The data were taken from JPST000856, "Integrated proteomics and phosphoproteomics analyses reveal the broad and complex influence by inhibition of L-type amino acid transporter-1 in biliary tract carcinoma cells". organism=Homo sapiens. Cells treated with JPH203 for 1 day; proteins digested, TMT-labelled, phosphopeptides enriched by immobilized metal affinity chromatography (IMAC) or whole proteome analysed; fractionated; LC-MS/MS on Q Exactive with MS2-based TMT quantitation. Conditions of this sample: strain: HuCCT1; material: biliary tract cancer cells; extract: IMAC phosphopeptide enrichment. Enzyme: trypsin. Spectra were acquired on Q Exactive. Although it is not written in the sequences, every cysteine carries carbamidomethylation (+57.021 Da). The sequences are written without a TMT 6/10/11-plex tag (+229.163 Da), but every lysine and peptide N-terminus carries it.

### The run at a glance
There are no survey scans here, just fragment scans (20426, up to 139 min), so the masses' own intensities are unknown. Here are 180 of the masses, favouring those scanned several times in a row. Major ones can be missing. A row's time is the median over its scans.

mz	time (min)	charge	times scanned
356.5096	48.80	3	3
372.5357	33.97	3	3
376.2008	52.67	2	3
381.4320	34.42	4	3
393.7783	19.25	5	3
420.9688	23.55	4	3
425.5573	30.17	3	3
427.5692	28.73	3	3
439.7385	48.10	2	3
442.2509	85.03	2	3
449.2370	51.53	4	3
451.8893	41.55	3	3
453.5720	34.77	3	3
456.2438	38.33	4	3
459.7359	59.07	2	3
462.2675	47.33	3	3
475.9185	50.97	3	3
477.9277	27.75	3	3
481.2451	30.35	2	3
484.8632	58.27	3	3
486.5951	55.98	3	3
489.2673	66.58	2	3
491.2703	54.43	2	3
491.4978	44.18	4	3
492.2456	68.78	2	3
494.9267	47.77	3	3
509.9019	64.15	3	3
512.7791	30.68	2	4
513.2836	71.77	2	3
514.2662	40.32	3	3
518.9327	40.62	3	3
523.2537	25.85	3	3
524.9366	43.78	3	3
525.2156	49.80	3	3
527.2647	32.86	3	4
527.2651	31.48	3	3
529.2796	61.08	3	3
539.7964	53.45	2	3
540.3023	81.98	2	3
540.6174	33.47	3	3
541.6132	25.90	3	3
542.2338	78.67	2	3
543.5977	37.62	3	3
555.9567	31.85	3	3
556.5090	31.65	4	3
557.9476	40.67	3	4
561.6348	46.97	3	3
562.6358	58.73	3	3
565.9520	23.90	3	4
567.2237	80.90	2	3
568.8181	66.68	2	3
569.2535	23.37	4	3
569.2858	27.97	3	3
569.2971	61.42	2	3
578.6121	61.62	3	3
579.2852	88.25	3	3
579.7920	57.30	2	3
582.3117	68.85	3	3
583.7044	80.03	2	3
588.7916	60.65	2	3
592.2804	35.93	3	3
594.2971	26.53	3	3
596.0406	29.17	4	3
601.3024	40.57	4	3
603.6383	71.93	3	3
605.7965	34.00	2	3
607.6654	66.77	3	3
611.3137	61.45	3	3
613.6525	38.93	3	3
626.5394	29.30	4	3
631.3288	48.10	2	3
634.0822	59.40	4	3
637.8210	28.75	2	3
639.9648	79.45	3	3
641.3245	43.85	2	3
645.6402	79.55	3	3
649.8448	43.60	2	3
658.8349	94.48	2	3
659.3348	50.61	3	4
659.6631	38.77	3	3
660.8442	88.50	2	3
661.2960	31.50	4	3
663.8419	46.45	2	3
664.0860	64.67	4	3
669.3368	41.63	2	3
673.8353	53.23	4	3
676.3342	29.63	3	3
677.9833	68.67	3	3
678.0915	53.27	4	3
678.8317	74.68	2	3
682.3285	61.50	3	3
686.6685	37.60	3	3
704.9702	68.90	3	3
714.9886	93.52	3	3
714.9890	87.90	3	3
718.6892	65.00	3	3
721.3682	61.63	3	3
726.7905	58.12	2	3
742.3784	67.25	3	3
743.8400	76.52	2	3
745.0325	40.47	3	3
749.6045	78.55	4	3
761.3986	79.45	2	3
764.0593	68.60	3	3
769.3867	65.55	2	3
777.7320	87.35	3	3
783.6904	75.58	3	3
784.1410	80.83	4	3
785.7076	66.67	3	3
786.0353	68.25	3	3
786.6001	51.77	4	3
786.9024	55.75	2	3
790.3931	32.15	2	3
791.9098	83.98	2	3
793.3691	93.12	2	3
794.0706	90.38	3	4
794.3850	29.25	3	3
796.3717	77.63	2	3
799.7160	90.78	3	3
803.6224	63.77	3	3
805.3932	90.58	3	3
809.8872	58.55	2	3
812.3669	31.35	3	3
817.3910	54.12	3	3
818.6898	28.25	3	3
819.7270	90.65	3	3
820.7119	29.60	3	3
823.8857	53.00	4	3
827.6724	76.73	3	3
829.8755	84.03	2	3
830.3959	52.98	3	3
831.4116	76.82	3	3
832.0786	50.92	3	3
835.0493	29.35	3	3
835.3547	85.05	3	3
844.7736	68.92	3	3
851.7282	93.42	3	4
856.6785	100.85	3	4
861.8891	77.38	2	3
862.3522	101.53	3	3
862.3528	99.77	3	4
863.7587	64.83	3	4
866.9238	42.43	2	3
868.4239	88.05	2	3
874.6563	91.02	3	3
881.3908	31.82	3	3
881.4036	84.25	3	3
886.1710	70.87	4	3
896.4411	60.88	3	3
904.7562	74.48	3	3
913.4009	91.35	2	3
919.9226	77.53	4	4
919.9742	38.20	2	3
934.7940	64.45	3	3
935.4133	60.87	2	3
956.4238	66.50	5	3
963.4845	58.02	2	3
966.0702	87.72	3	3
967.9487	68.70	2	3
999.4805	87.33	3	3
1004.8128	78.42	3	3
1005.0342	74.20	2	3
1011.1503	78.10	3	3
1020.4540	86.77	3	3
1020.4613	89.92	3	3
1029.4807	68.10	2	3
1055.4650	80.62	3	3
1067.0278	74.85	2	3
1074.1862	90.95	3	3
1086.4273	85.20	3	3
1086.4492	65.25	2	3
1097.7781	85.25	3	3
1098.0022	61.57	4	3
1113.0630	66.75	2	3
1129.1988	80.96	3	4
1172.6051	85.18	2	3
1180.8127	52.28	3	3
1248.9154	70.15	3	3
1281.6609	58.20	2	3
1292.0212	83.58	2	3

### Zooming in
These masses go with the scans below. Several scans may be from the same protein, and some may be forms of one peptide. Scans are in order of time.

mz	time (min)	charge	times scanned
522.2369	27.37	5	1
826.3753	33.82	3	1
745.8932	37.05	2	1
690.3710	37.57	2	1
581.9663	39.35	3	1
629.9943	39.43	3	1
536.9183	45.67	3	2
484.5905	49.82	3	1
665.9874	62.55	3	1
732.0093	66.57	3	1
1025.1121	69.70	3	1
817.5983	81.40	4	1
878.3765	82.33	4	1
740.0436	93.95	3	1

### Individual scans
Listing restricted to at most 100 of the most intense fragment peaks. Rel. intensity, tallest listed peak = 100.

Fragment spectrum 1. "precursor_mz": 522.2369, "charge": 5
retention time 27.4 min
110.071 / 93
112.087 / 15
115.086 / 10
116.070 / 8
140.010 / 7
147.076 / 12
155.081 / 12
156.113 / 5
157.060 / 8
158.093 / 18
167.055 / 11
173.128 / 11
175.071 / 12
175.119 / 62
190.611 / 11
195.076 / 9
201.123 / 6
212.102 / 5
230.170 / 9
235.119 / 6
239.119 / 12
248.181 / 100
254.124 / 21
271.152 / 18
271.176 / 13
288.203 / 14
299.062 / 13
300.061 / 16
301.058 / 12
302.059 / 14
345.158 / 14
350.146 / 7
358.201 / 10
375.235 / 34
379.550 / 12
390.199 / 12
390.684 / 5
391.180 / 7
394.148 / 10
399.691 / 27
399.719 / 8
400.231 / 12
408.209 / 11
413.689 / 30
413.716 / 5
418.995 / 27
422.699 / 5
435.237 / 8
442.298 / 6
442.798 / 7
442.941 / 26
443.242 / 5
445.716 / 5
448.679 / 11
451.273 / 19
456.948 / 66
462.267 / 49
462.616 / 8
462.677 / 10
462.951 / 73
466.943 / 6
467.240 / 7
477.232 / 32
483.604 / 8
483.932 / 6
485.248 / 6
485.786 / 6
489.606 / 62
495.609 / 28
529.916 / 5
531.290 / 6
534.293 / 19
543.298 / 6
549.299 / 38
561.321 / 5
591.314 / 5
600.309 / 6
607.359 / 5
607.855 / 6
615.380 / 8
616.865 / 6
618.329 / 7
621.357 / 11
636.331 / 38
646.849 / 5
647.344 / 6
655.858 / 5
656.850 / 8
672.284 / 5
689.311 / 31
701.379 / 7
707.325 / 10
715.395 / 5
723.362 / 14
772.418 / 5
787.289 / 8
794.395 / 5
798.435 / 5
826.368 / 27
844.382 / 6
What it could be:
1) NRHS(+79.97)PDHPGM(+15.99)GSSQASSSSSLR 85%
Protein: Mediator of RNA polymerase II transcription subunit 19 (MED19, A0JLT2)
Interpreted peaks:
imm. H 110.071
imm. R-NH3 112.087
y1-NH3 158.093
y1 175.119
cleaved tag 230.170
y2-NH3 271.176
y2 288.203
internal-PDH 350.146
y3 375.235
y4 462.267
y5-H2O 531.290
y5 549.299
y6 636.331
y7 723.362
y8 794.395

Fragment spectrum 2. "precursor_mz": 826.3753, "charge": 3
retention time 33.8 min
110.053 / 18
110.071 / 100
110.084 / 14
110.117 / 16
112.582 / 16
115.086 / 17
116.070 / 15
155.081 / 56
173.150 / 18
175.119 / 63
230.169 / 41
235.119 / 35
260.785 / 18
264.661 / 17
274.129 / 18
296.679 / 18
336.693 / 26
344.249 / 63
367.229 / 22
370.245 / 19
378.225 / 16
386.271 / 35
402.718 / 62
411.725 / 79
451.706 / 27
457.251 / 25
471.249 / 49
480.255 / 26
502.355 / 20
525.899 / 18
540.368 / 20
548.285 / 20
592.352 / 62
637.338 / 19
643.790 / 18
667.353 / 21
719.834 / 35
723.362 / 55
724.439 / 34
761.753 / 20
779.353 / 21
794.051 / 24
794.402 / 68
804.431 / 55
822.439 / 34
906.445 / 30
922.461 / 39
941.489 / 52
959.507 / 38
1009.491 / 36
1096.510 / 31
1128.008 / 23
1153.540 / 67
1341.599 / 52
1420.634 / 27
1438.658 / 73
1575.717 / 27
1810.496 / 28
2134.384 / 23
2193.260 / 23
Relative to scan 1, the neutral mass is about 130.04 Da lighter. Recurring here: scan 1's y1, y7 and y8.
What it could be:
1) RHS(+79.97)PDHPGMGSSQASSSSSLR 99%
Protein: Mediator of RNA polymerase II transcription subunit 19 (MED19, A0JLT2)
Interpreted peaks:
imm. H 110.071
internal-PG 155.081
y1 175.119
cleaved tag 230.169
internal-HP 235.119
b3-H3PO4 2+ 296.679
b1 386.271
b5-H3PO4 2+ 402.718
b5 2+ 451.706
b6-H3PO4 2+ 471.249
b8-H3PO4 2+ 548.285
b3-H3PO4 592.352
y15 2+ 719.834
y7 723.362
y16-H2O 2+ 779.353
y8 794.402
b5-H3PO4 804.431
y9 922.461
b6-H3PO4 941.489
y10 1009.491
y11 1096.510
y12 1153.540
y14 1341.599
y15-H2O 1420.634
y15 1438.658
y16 1575.717

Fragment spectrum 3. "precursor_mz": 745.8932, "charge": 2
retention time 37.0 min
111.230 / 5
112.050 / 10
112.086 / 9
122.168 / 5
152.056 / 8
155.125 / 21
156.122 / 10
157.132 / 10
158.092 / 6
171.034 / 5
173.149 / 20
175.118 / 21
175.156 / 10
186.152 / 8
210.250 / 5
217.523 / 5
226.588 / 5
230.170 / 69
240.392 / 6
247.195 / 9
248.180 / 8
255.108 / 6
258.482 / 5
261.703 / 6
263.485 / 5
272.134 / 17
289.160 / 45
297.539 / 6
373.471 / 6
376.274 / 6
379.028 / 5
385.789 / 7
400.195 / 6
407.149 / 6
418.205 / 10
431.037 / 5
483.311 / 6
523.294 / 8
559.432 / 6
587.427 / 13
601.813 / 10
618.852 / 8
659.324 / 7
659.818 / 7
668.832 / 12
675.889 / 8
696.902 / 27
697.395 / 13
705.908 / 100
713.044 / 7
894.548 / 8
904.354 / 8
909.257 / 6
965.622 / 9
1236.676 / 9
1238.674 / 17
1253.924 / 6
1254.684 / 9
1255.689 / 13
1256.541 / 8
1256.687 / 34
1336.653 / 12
What it could be:
1) KSY(+79.97)GVENR 80%
2) KS(+79.97)YGVENR 15%
Same sequence; the site is what is uncertain.
Protein: Retinoic acid-induced protein 3 (GPRC5A, Q8NFJ5)
Interpreted peaks for the first candidate:
imm. R-NH3 112.086
y1-NH3 158.092
y1 175.118
cleaved tag 230.170
y2-NH3 272.134
y2 289.160
y3-H2O 400.195
y3 418.205
a1 559.432
b1 587.427
b6 2+ 601.813
parent-H3PO4 2+ 696.902
y7 904.354

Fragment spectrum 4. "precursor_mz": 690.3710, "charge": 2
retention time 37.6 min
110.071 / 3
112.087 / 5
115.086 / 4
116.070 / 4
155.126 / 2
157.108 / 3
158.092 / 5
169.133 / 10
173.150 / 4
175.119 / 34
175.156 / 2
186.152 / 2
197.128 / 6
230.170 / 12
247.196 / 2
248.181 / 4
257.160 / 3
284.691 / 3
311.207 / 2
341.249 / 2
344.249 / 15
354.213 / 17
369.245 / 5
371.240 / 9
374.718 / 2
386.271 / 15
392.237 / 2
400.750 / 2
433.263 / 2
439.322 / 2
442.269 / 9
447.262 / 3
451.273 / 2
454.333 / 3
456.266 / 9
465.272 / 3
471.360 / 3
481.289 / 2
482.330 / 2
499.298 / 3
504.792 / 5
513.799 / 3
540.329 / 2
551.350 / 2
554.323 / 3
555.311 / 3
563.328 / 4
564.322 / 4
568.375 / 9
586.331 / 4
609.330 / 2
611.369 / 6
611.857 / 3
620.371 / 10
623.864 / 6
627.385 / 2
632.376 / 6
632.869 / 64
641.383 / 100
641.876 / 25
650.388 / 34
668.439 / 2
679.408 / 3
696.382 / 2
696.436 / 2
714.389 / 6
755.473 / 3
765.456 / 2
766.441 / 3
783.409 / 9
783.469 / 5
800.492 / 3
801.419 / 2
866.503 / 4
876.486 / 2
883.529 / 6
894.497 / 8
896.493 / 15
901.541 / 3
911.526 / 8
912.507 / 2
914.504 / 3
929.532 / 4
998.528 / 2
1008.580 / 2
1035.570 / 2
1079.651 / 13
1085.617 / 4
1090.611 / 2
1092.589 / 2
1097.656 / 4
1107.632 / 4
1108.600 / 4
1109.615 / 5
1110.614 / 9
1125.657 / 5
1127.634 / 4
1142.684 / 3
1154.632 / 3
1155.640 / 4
What it could be:
1) RIS(+79.97)QSQPVR 99%
Protein: E3 ubiquitin-protein ligase UBR5 (UBR5, O95071)
Interpreted peaks:
imm. R-NH3 112.087
y1-H2O 157.108
y1-NH3 158.092
internal-PV-CO 169.133
y1 175.119
internal-PV 197.128
cleaved tag 230.170
y2-NH3 257.160
y3-NH3 354.213
y3 371.240
b1 386.271
b5-H3PO4 2+ 392.237
b6-H3PO4 2+ 456.266
a2 471.360
y4-H2O 481.289
b2-NH3 482.330
y4 499.298
b7-H3PO4 2+ 504.792
b8-H3PO4 2+ 554.323
b3-H3PO4 568.375
y5 586.331
parent-H3PO4 2+ 641.383
y6-H2O 696.382
b4-H3PO4 696.436
y6 714.389
y7-H3PO4 783.409
b5-H3PO4 783.469
y8-H3PO4 896.493
b6-H3PO4 911.526
b7-H3PO4 1008.580

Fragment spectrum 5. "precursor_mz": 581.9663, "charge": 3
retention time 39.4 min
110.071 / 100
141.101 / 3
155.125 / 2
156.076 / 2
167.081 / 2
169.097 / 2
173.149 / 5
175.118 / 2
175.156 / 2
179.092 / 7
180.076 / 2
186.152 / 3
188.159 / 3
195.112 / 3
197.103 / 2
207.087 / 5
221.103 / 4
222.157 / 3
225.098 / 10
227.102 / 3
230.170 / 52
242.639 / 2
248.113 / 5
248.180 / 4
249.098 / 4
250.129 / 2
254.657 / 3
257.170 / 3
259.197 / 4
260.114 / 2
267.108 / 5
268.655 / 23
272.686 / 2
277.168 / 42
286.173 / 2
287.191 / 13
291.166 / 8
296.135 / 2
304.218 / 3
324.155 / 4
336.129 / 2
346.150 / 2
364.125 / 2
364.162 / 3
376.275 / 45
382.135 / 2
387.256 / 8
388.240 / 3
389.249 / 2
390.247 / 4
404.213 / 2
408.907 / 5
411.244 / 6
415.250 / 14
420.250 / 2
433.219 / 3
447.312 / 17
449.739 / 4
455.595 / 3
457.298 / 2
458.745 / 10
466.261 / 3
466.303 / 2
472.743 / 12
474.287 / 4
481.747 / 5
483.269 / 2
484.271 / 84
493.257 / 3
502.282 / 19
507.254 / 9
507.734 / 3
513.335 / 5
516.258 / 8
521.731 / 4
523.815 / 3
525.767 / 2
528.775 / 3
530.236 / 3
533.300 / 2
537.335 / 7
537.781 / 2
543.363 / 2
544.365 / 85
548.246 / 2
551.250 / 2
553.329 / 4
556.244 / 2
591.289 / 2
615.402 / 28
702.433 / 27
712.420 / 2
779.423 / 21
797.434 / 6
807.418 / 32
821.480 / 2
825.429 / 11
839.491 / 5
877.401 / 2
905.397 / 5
What it could be:
1) GQS(+79.97)PPEHSAPAK 99%
Protein: La-related protein 1 (LARP1, Q6PKG0)
Interpreted peaks:
imm. H 110.071
internal-AP-CO 141.101
internal-AP 169.097
internal-PP 195.112
internal-HS-CO 197.103
internal-HS-H2O 207.087
internal-HS 225.098
internal-PE 227.102
cleaved tag 230.170
internal-EH-H2O 249.098
a1 259.197
internal-EH 267.108
y3 2+ 272.686
b1 287.191
internal-HSA 296.135
internal-PPE 324.155
internal-PEH-H2O 346.150
internal-PEH 364.162
y1 376.275
a2 387.256
y6-H2O 2+ 411.244
b2 415.250
y6 2+ 420.250
y2 447.312
b7-H3PO4 2+ 472.743
b3-H3PO4 484.271
b8-H3PO4 2+ 516.258
b7 2+ 521.731
y8 2+ 533.300
y3 544.365
internal-PPEHS 548.246
b8-H2O 2+ 556.244
y4 615.402
y5 702.433
b6-H3PO4 807.418
y6-H2O 821.480
y6 839.491
a6 877.401
b6 905.397

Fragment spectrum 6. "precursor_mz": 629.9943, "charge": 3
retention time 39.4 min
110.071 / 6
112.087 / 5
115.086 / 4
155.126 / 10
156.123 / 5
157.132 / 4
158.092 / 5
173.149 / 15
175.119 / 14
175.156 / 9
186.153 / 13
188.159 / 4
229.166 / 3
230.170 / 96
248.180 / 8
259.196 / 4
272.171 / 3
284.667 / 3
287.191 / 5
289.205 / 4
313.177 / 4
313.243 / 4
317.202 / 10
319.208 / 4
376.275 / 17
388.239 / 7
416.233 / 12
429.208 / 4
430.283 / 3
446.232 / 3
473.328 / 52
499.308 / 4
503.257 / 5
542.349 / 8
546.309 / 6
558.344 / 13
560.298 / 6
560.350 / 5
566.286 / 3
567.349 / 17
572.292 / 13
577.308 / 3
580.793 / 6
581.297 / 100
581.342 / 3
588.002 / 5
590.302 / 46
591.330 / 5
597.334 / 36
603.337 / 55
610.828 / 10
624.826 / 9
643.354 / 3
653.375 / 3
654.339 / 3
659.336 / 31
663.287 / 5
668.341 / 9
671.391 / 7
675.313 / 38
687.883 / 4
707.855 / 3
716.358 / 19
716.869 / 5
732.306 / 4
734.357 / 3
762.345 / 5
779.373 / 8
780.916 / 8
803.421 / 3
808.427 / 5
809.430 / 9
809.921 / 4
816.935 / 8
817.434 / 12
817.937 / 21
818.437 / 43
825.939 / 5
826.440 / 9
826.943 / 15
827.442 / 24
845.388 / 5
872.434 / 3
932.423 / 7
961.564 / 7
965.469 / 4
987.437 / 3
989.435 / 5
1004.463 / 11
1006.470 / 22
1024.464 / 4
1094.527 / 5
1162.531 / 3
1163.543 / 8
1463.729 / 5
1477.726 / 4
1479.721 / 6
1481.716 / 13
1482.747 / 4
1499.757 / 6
What it could be:
1) GEGSDSKES(+79.97)PK 99%
Protein: La-related protein 1 (LARP1, Q6PKG0)
Interpreted peaks:
cleaved tag 230.170
a1 259.196
b1 287.191
y1 376.275
a2 388.239
b2 416.233
y2 473.328
y3-H3PO4 542.349
y6-H3PO4 2+ 558.344
parent-H3PO4 3+ 597.334
b8 2+ 624.826
b9-H3PO4 2+ 659.336
y4-H3PO4 671.391
b5 675.313
y9-H3PO4 2+ 687.883
b6 762.345

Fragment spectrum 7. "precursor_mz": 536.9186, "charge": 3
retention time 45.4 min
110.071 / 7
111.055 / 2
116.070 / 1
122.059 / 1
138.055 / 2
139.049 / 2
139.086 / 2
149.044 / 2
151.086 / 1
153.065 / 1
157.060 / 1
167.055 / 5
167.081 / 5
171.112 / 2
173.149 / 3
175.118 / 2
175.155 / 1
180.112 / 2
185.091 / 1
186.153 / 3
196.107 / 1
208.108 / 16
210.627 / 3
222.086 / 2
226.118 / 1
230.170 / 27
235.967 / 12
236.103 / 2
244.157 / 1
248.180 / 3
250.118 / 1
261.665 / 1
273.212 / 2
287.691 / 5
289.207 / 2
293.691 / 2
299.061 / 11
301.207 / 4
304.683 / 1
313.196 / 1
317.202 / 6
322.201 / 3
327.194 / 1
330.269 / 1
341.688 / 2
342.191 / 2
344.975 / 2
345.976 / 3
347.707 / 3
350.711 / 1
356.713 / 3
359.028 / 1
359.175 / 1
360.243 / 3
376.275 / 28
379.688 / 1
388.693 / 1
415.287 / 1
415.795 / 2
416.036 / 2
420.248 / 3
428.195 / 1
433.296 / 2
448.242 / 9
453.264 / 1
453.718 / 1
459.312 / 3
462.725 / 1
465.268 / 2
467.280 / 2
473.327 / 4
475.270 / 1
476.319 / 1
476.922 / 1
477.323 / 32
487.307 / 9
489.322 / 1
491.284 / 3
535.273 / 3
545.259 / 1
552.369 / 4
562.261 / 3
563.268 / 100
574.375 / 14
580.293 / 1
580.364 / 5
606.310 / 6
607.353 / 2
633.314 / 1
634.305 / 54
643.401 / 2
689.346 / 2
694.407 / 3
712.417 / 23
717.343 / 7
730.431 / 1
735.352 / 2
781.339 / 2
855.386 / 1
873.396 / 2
What it could be:
1) SMDAM(+15.99)SS(+79.97)PTK 95%
Protein: Microtubule-actin cross-linking factor 1, isoforms 1/2/3/4/5 (MACF1, Q9UPN3)
Interpreted peaks:
cleaved tag 230.170
y3 2+ 287.691
a1 289.207
b1 317.202
y4-H3PO4 2+ 322.201
y1 376.275
a2 420.248
b2 448.242
y2-H2O 459.312
y2 477.323
a3 535.273
b3-H2O 545.259
b3 563.268
y3 574.375
a4 606.310
b4 634.305
y4-H3PO4 643.401
b5-CH4SO 717.343
y5-H3PO4 730.431
b5 781.339

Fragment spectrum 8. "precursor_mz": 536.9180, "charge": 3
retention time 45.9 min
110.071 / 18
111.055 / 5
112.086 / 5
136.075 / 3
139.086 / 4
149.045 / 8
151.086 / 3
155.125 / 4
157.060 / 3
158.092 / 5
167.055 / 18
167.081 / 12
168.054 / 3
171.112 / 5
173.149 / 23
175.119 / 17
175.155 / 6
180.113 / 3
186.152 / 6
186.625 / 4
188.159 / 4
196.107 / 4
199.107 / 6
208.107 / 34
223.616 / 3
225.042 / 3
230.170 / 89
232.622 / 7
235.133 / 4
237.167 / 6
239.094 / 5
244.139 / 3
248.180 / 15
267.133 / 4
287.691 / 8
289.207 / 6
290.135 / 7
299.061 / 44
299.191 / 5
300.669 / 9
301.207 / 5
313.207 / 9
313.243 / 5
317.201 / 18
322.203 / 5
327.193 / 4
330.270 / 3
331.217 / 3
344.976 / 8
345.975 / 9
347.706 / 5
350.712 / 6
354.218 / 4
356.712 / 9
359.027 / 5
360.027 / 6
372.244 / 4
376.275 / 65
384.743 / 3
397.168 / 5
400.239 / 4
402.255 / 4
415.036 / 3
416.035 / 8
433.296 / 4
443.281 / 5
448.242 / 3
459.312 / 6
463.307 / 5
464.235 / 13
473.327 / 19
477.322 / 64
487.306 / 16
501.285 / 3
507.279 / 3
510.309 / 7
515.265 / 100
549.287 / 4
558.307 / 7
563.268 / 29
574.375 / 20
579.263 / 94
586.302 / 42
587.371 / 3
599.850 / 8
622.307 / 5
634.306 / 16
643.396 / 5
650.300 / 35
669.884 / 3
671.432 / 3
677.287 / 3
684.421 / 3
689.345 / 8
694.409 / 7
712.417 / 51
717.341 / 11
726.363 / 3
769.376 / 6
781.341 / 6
Same precursor as scan 7. A modification may sit on another residue here, which would move the fragments between the two sites. The peaks in common include scan 7's b1, b5, y1, y2, y3 and y3 2+.
What it could be:
1) SM(+15.99)DAMSS(+79.97)PTK 95%
2) SM(+15.99)DAMS(+79.97)SPTK 5%
Same sequence; the site is what is uncertain.
Protein: Microtubule-actin cross-linking factor 1, isoforms 1/2/3/4/5 (MACF1, Q9UPN3)
Interpreted peaks for the first candidate:
cleaved tag 230.170
y3 2+ 287.691
a1 289.207
b1 317.201
y4-H3PO4 2+ 322.203
y1 376.275
b2-CH4SO 400.239
y2-H2O 459.312
b2 464.235
y2 477.322
b3-CH4SO 515.265
y3 574.375
b3 579.263
b4-CH4SO 586.302
a4 622.307
y4-H3PO4 643.396
b4 650.300
b5-CH4SO 717.341
b5 781.341

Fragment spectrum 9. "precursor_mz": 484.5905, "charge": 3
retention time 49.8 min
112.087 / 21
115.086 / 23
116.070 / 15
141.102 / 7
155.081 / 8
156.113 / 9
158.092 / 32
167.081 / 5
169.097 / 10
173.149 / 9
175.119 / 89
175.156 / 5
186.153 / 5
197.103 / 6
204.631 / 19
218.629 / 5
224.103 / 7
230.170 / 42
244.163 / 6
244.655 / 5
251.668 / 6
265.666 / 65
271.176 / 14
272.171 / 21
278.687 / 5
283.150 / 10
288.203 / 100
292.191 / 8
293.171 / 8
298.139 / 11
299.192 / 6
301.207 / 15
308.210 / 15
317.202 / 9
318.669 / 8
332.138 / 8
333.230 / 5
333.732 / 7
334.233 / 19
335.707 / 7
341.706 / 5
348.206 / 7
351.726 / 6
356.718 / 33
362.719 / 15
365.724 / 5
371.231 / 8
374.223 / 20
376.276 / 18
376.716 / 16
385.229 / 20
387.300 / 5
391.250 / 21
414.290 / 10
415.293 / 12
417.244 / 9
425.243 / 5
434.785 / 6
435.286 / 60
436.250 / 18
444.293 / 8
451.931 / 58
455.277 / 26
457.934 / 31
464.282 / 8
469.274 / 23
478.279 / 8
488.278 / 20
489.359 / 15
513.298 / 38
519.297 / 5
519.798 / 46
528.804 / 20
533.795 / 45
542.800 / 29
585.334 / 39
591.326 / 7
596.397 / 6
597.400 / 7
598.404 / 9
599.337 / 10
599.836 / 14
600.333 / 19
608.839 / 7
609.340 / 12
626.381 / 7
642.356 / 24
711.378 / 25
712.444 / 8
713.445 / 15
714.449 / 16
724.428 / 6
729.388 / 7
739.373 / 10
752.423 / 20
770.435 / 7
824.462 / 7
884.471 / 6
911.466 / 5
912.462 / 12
What it could be:
1) SGRLS(+79.97)GPAELR 99%
Protein: Melanoma inhibitory activity protein 2 (MIA2, Q96PC5)
Interpreted peaks:
imm. R-NH3 112.087
internal-PA-CO 141.102
internal-GP 155.081
y1-NH3 158.092
internal-PA 169.097
y1 175.119
cleaved tag 230.170
b3 2+ 265.666
y2-NH3 271.176
y2 288.203
y5 2+ 293.171
internal-PAE 298.139
b1 317.202
b5-H3PO4 2+ 356.718
b2 374.223
b6-H3PO4 2+ 385.229
y3 417.244
parent-H3PO4 3+ 451.931
b8-H3PO4 2+ 469.274
y4 488.278
b3-NH3 513.298
y10-H3PO4 2+ 519.297
b9-H3PO4 2+ 533.795
y5 585.334
b4-NH3 626.381
y6 642.356
y7-H3PO4 711.378
y8-H3PO4 824.462

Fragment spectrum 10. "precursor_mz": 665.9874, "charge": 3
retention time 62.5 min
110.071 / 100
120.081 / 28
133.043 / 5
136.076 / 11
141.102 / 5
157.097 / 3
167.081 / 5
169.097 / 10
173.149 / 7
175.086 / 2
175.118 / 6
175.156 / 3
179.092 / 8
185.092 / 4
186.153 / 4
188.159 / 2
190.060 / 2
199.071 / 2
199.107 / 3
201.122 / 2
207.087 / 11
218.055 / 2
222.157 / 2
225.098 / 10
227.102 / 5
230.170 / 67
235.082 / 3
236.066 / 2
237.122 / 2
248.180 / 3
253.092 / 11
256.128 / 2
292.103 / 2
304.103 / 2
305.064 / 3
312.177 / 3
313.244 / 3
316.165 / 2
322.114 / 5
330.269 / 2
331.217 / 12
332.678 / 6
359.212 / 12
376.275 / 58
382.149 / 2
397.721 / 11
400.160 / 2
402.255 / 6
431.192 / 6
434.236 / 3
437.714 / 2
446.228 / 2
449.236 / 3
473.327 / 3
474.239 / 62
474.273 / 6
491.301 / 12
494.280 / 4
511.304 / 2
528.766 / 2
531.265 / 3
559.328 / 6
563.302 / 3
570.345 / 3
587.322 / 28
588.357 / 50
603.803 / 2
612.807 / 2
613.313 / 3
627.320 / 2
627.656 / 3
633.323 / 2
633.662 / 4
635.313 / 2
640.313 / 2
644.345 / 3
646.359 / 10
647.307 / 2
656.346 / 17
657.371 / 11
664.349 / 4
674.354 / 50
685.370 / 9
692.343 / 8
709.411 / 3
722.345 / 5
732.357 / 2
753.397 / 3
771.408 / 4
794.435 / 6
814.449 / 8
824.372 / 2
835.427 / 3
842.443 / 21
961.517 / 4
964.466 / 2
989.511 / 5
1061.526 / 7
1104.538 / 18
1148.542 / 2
What it could be: no reliable match

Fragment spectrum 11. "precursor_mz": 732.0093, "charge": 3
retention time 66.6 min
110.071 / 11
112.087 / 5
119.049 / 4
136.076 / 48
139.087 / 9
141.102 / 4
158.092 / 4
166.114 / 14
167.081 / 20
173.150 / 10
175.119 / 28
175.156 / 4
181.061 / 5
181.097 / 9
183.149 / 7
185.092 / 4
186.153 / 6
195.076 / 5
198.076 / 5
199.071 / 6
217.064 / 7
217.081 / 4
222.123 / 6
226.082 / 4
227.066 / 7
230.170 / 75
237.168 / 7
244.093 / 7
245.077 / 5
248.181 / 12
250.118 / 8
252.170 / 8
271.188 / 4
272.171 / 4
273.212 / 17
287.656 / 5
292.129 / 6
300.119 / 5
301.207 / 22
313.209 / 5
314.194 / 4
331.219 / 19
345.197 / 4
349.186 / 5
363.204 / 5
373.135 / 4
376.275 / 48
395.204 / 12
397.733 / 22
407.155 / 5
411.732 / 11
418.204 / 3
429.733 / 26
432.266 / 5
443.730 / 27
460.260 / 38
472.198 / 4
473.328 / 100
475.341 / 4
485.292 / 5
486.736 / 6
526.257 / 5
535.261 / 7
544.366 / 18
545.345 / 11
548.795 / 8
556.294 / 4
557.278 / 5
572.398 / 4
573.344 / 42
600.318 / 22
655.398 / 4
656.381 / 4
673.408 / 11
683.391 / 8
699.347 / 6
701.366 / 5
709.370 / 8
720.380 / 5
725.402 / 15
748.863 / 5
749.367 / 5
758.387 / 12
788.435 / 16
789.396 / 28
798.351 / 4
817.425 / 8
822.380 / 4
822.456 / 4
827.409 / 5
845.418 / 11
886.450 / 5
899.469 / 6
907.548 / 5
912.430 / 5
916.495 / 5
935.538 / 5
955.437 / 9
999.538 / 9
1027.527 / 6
What it could be:
1) APSDTGSLS(+79.97)PPWDQDRR 98%
Protein: Melanoma inhibitory activity protein 2 (MIA2, Q96PC5)
Interpreted peaks:
imm. R-NH3 112.087
y1-NH3 158.092
y2 2+ 166.114
y1 175.119
cleaved tag 230.170
a1 273.212
y4 2+ 287.656
internal-PSD 300.119
b1 301.207
y2-H2O 313.209
y2-NH3 314.194
y2 331.219
b3 485.292
y7 2+ 486.736
y8-H2O 2+ 526.257
y8 2+ 535.261
y4-H2O 556.294
y4-NH3 557.278
b4 600.318
parent-H3PO4 3+ 699.347
b5 701.366
y13-H3PO4 2+ 748.863
y13-H3PO4 2+ 13C 749.367
b6 758.387
internal-PWDQDR 798.351
a7 817.425
b7-H2O 827.409
b7 845.418
y7-NH3 955.437
b9-H3PO4 1027.527

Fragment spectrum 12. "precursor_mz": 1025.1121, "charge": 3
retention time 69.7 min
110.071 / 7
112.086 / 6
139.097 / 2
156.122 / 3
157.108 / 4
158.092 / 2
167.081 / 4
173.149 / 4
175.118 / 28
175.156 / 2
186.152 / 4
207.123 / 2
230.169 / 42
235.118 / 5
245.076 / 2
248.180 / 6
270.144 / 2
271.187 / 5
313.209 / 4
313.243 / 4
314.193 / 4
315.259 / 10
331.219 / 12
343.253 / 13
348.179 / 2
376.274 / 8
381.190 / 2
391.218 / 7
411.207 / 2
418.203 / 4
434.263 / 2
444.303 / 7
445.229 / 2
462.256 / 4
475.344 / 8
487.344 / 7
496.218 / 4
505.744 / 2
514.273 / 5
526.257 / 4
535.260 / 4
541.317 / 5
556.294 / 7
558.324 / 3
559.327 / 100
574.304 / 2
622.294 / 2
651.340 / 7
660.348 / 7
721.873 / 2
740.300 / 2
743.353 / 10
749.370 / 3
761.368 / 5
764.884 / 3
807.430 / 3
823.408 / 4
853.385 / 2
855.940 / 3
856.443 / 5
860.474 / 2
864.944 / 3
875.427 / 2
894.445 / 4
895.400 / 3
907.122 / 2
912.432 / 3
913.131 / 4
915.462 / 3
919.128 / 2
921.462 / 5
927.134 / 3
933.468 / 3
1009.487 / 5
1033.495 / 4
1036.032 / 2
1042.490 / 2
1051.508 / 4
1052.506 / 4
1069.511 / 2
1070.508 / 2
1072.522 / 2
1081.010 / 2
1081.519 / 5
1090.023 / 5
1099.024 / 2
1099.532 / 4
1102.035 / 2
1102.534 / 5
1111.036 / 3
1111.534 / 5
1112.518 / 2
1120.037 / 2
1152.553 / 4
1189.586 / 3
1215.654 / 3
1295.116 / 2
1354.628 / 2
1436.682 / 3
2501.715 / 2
What it could be:
1) LTDPHRAPS(+79.97)DTGS(+79.97)LS(+79.97)PPWDQDRR 35%
2) LTDPHRAPSDT(+79.97)GS(+79.97)LS(+79.97)PPWDQDRR 30%
3) LTDPHRAPS(+79.97)DT(+79.97)GSLS(+79.97)PPWDQDRR 20%
Same sequence; the site is what is uncertain.
Protein: Melanoma inhibitory activity protein 2 (MIA2, Q96PC5)
Interpreted peaks for the first candidate:
imm. H 110.071
imm. R-NH3 112.086
y1-H2O 157.108
y1-NH3 158.092
y1 175.118
internal-PH-CO 207.123
cleaved tag 230.169
internal-PH 235.118
y2-H2O 313.209
y2-NH3 314.193
a1 315.259
y2 331.219
b1 343.253
internal-PPW 381.190
internal-PHR 391.218
b2 444.303
internal-PHRA 462.256
internal-PPWD 496.218
y8-H2O 2+ 526.257
y8 2+ 535.260
b3-H2O 541.317
y4-H2O 556.294
b3 559.327
y4 574.304
b10-H3PO4 2+ 651.340
y8-H2O 1051.508
y8-H2O 13C 1052.506
y8 1069.511
y8 13C 1070.508

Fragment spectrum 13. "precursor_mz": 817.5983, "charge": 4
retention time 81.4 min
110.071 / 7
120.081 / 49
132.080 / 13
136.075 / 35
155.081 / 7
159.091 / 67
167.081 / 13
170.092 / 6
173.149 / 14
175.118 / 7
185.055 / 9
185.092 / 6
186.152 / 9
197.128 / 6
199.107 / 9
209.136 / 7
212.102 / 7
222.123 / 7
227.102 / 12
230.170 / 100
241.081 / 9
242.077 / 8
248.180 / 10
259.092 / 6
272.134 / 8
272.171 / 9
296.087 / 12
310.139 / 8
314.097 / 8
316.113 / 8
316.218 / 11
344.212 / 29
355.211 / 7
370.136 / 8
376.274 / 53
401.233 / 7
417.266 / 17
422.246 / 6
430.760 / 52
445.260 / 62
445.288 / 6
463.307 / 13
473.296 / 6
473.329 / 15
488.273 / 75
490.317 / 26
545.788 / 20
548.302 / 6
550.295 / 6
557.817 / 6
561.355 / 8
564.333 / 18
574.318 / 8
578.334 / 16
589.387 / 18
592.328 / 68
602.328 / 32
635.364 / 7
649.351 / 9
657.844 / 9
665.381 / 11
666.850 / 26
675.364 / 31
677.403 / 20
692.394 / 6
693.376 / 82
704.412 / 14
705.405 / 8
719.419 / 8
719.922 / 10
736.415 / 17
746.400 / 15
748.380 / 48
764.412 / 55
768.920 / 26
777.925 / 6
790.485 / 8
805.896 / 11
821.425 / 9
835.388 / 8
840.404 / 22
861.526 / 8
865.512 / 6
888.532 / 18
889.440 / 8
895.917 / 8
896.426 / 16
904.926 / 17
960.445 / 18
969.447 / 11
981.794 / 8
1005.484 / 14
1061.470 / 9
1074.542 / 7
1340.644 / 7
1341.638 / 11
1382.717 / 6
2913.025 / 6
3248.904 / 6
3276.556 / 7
What it could be:
1) NTFTAWS(+79.97)DEES(+79.97)DYEIDDRDVNK 99%
Protein: La-related protein 1 (LARP1, Q6PKG0)
Interpreted peaks:
imm. F 120.081
imm. Y 136.075
imm. W 159.091
cleaved tag 230.170
internal-EE-H2O 241.081
internal-EE 259.092
internal-DR 272.134
a1 316.218
b1 344.212
y1 376.274
a2 417.266
y5-NH3 2+ 422.246
y5 2+ 430.760
b2 445.260
y2-NH3 473.296
y6 2+ 488.273
y2 490.317
y7 2+ 545.788
a3 564.333
b3-H2O 574.318
y3 589.387
b3 592.328
y8 2+ 602.328
y9-H2O 2+ 657.844
a4 665.381
y9 2+ 666.850
b4-H2O 675.364
b4 693.376
y4 704.412
a5 736.415
b5-H2O 746.400
y10 2+ 748.380
b5 764.412
y11 2+ 805.896
y12-H3PO4 2+ 840.404
y13-H3PO4 2+ 904.926
y14-H3PO4 2+ 969.447

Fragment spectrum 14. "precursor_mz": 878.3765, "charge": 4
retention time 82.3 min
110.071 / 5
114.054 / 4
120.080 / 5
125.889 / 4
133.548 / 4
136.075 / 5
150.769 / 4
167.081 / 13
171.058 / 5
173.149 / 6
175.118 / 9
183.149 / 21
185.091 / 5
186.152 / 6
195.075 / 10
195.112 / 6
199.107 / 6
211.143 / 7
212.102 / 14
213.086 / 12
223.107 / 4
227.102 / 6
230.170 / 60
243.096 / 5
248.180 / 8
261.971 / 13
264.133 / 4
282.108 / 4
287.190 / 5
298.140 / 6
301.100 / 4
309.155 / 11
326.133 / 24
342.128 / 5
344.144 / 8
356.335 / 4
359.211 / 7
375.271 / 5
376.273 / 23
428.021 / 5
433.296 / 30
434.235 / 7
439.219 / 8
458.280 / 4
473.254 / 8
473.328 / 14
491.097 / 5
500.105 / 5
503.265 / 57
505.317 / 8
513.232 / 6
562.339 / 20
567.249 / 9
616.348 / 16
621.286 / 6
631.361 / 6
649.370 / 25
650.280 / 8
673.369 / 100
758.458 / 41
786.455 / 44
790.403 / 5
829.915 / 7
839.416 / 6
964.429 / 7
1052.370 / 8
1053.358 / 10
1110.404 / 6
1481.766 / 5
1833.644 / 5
What it could be: no confident match

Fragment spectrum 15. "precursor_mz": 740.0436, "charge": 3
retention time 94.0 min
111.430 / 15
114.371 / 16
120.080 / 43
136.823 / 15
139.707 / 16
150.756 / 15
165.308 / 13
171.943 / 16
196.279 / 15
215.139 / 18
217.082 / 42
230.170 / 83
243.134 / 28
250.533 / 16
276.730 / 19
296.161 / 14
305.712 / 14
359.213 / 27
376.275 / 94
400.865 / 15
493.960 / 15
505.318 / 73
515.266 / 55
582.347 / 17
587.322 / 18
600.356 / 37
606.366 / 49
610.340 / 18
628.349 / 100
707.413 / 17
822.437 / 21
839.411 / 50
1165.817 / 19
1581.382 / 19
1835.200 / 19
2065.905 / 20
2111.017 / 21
What it could be:
1) ESS(+79.97)LLVSELEDTTEK 75%
2) ES(+79.97)SLLVSELEDTTEK 20%
Same sequence; the site is what is uncertain.
Protein: Kinesin-like protein KIF14 (KIF14, Q15058)
Interpreted peaks for the first candidate:
internal-EL-CO 215.139
internal-SE 217.082
cleaved tag 230.170
internal-EL 243.134
b1 359.213
y1 376.275
y2 505.318
b3-H3PO4 515.266
y3 606.366
b4-H3PO4 628.349
y4 707.413
y5 822.437
b5 839.411

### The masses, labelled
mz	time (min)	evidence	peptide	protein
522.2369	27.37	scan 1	NRHS(+79.97)PDHPGM(+15.99)GSSQASSSSSLR	MED19
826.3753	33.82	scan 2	RHS(+79.97)PDHPGMGSSQASSSSSLR	MED19
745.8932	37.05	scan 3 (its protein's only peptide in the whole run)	KSY(+79.97)GVENR (site uncertain)	GPRC5A (rests on one peptide)
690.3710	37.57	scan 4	RIS(+79.97)QSQPVR	UBR5
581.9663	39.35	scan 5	GQS(+79.97)PPEHSAPAK	LARP1
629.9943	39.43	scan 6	GEGSDSKES(+79.97)PK	LARP1
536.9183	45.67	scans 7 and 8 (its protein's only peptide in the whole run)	SMDAM(+15.99)SS(+79.97)PTK	MACF1 (rests on one peptide)
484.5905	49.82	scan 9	SGRLS(+79.97)GPAELR	MIA2
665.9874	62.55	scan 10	unlabelled	-
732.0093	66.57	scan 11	APSDTGSLS(+79.97)PPWDQDRR	MIA2
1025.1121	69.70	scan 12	LTDPHRAPS(+79.97)DTGS(+79.97)LS(+79.97)PPWDQDRR (site uncertain)	MIA2
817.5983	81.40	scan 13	NTFTAWS(+79.97)DEES(+79.97)DYEIDDRDVNK	LARP1
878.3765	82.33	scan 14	unlabelled	-
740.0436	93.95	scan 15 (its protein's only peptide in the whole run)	ESS(+79.97)LLVSELEDTTEK (site uncertain)	KIF14 (rests on one peptide)

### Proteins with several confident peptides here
- Scans 1 and 2: 2 peptides of Mediator of RNA polymerase II transcription subunit 19 (MED19, A0JLT2). These scans cover residues 223-244 of its 244 residues.
- Scans 5, 6 and 13: 3 peptides of La-related protein 1 (LARP1, Q6PKG0). These scans cover residues 141-152, 212-222 and 621-642 of its 1096 residues.
- Scans 9, 11 and 12: 3 peptides of Melanoma inhibitory activity protein 2 (MIA2, Q96PC5). These scans cover residues 1190-1212 and 1239-1249 of its 1412 residues.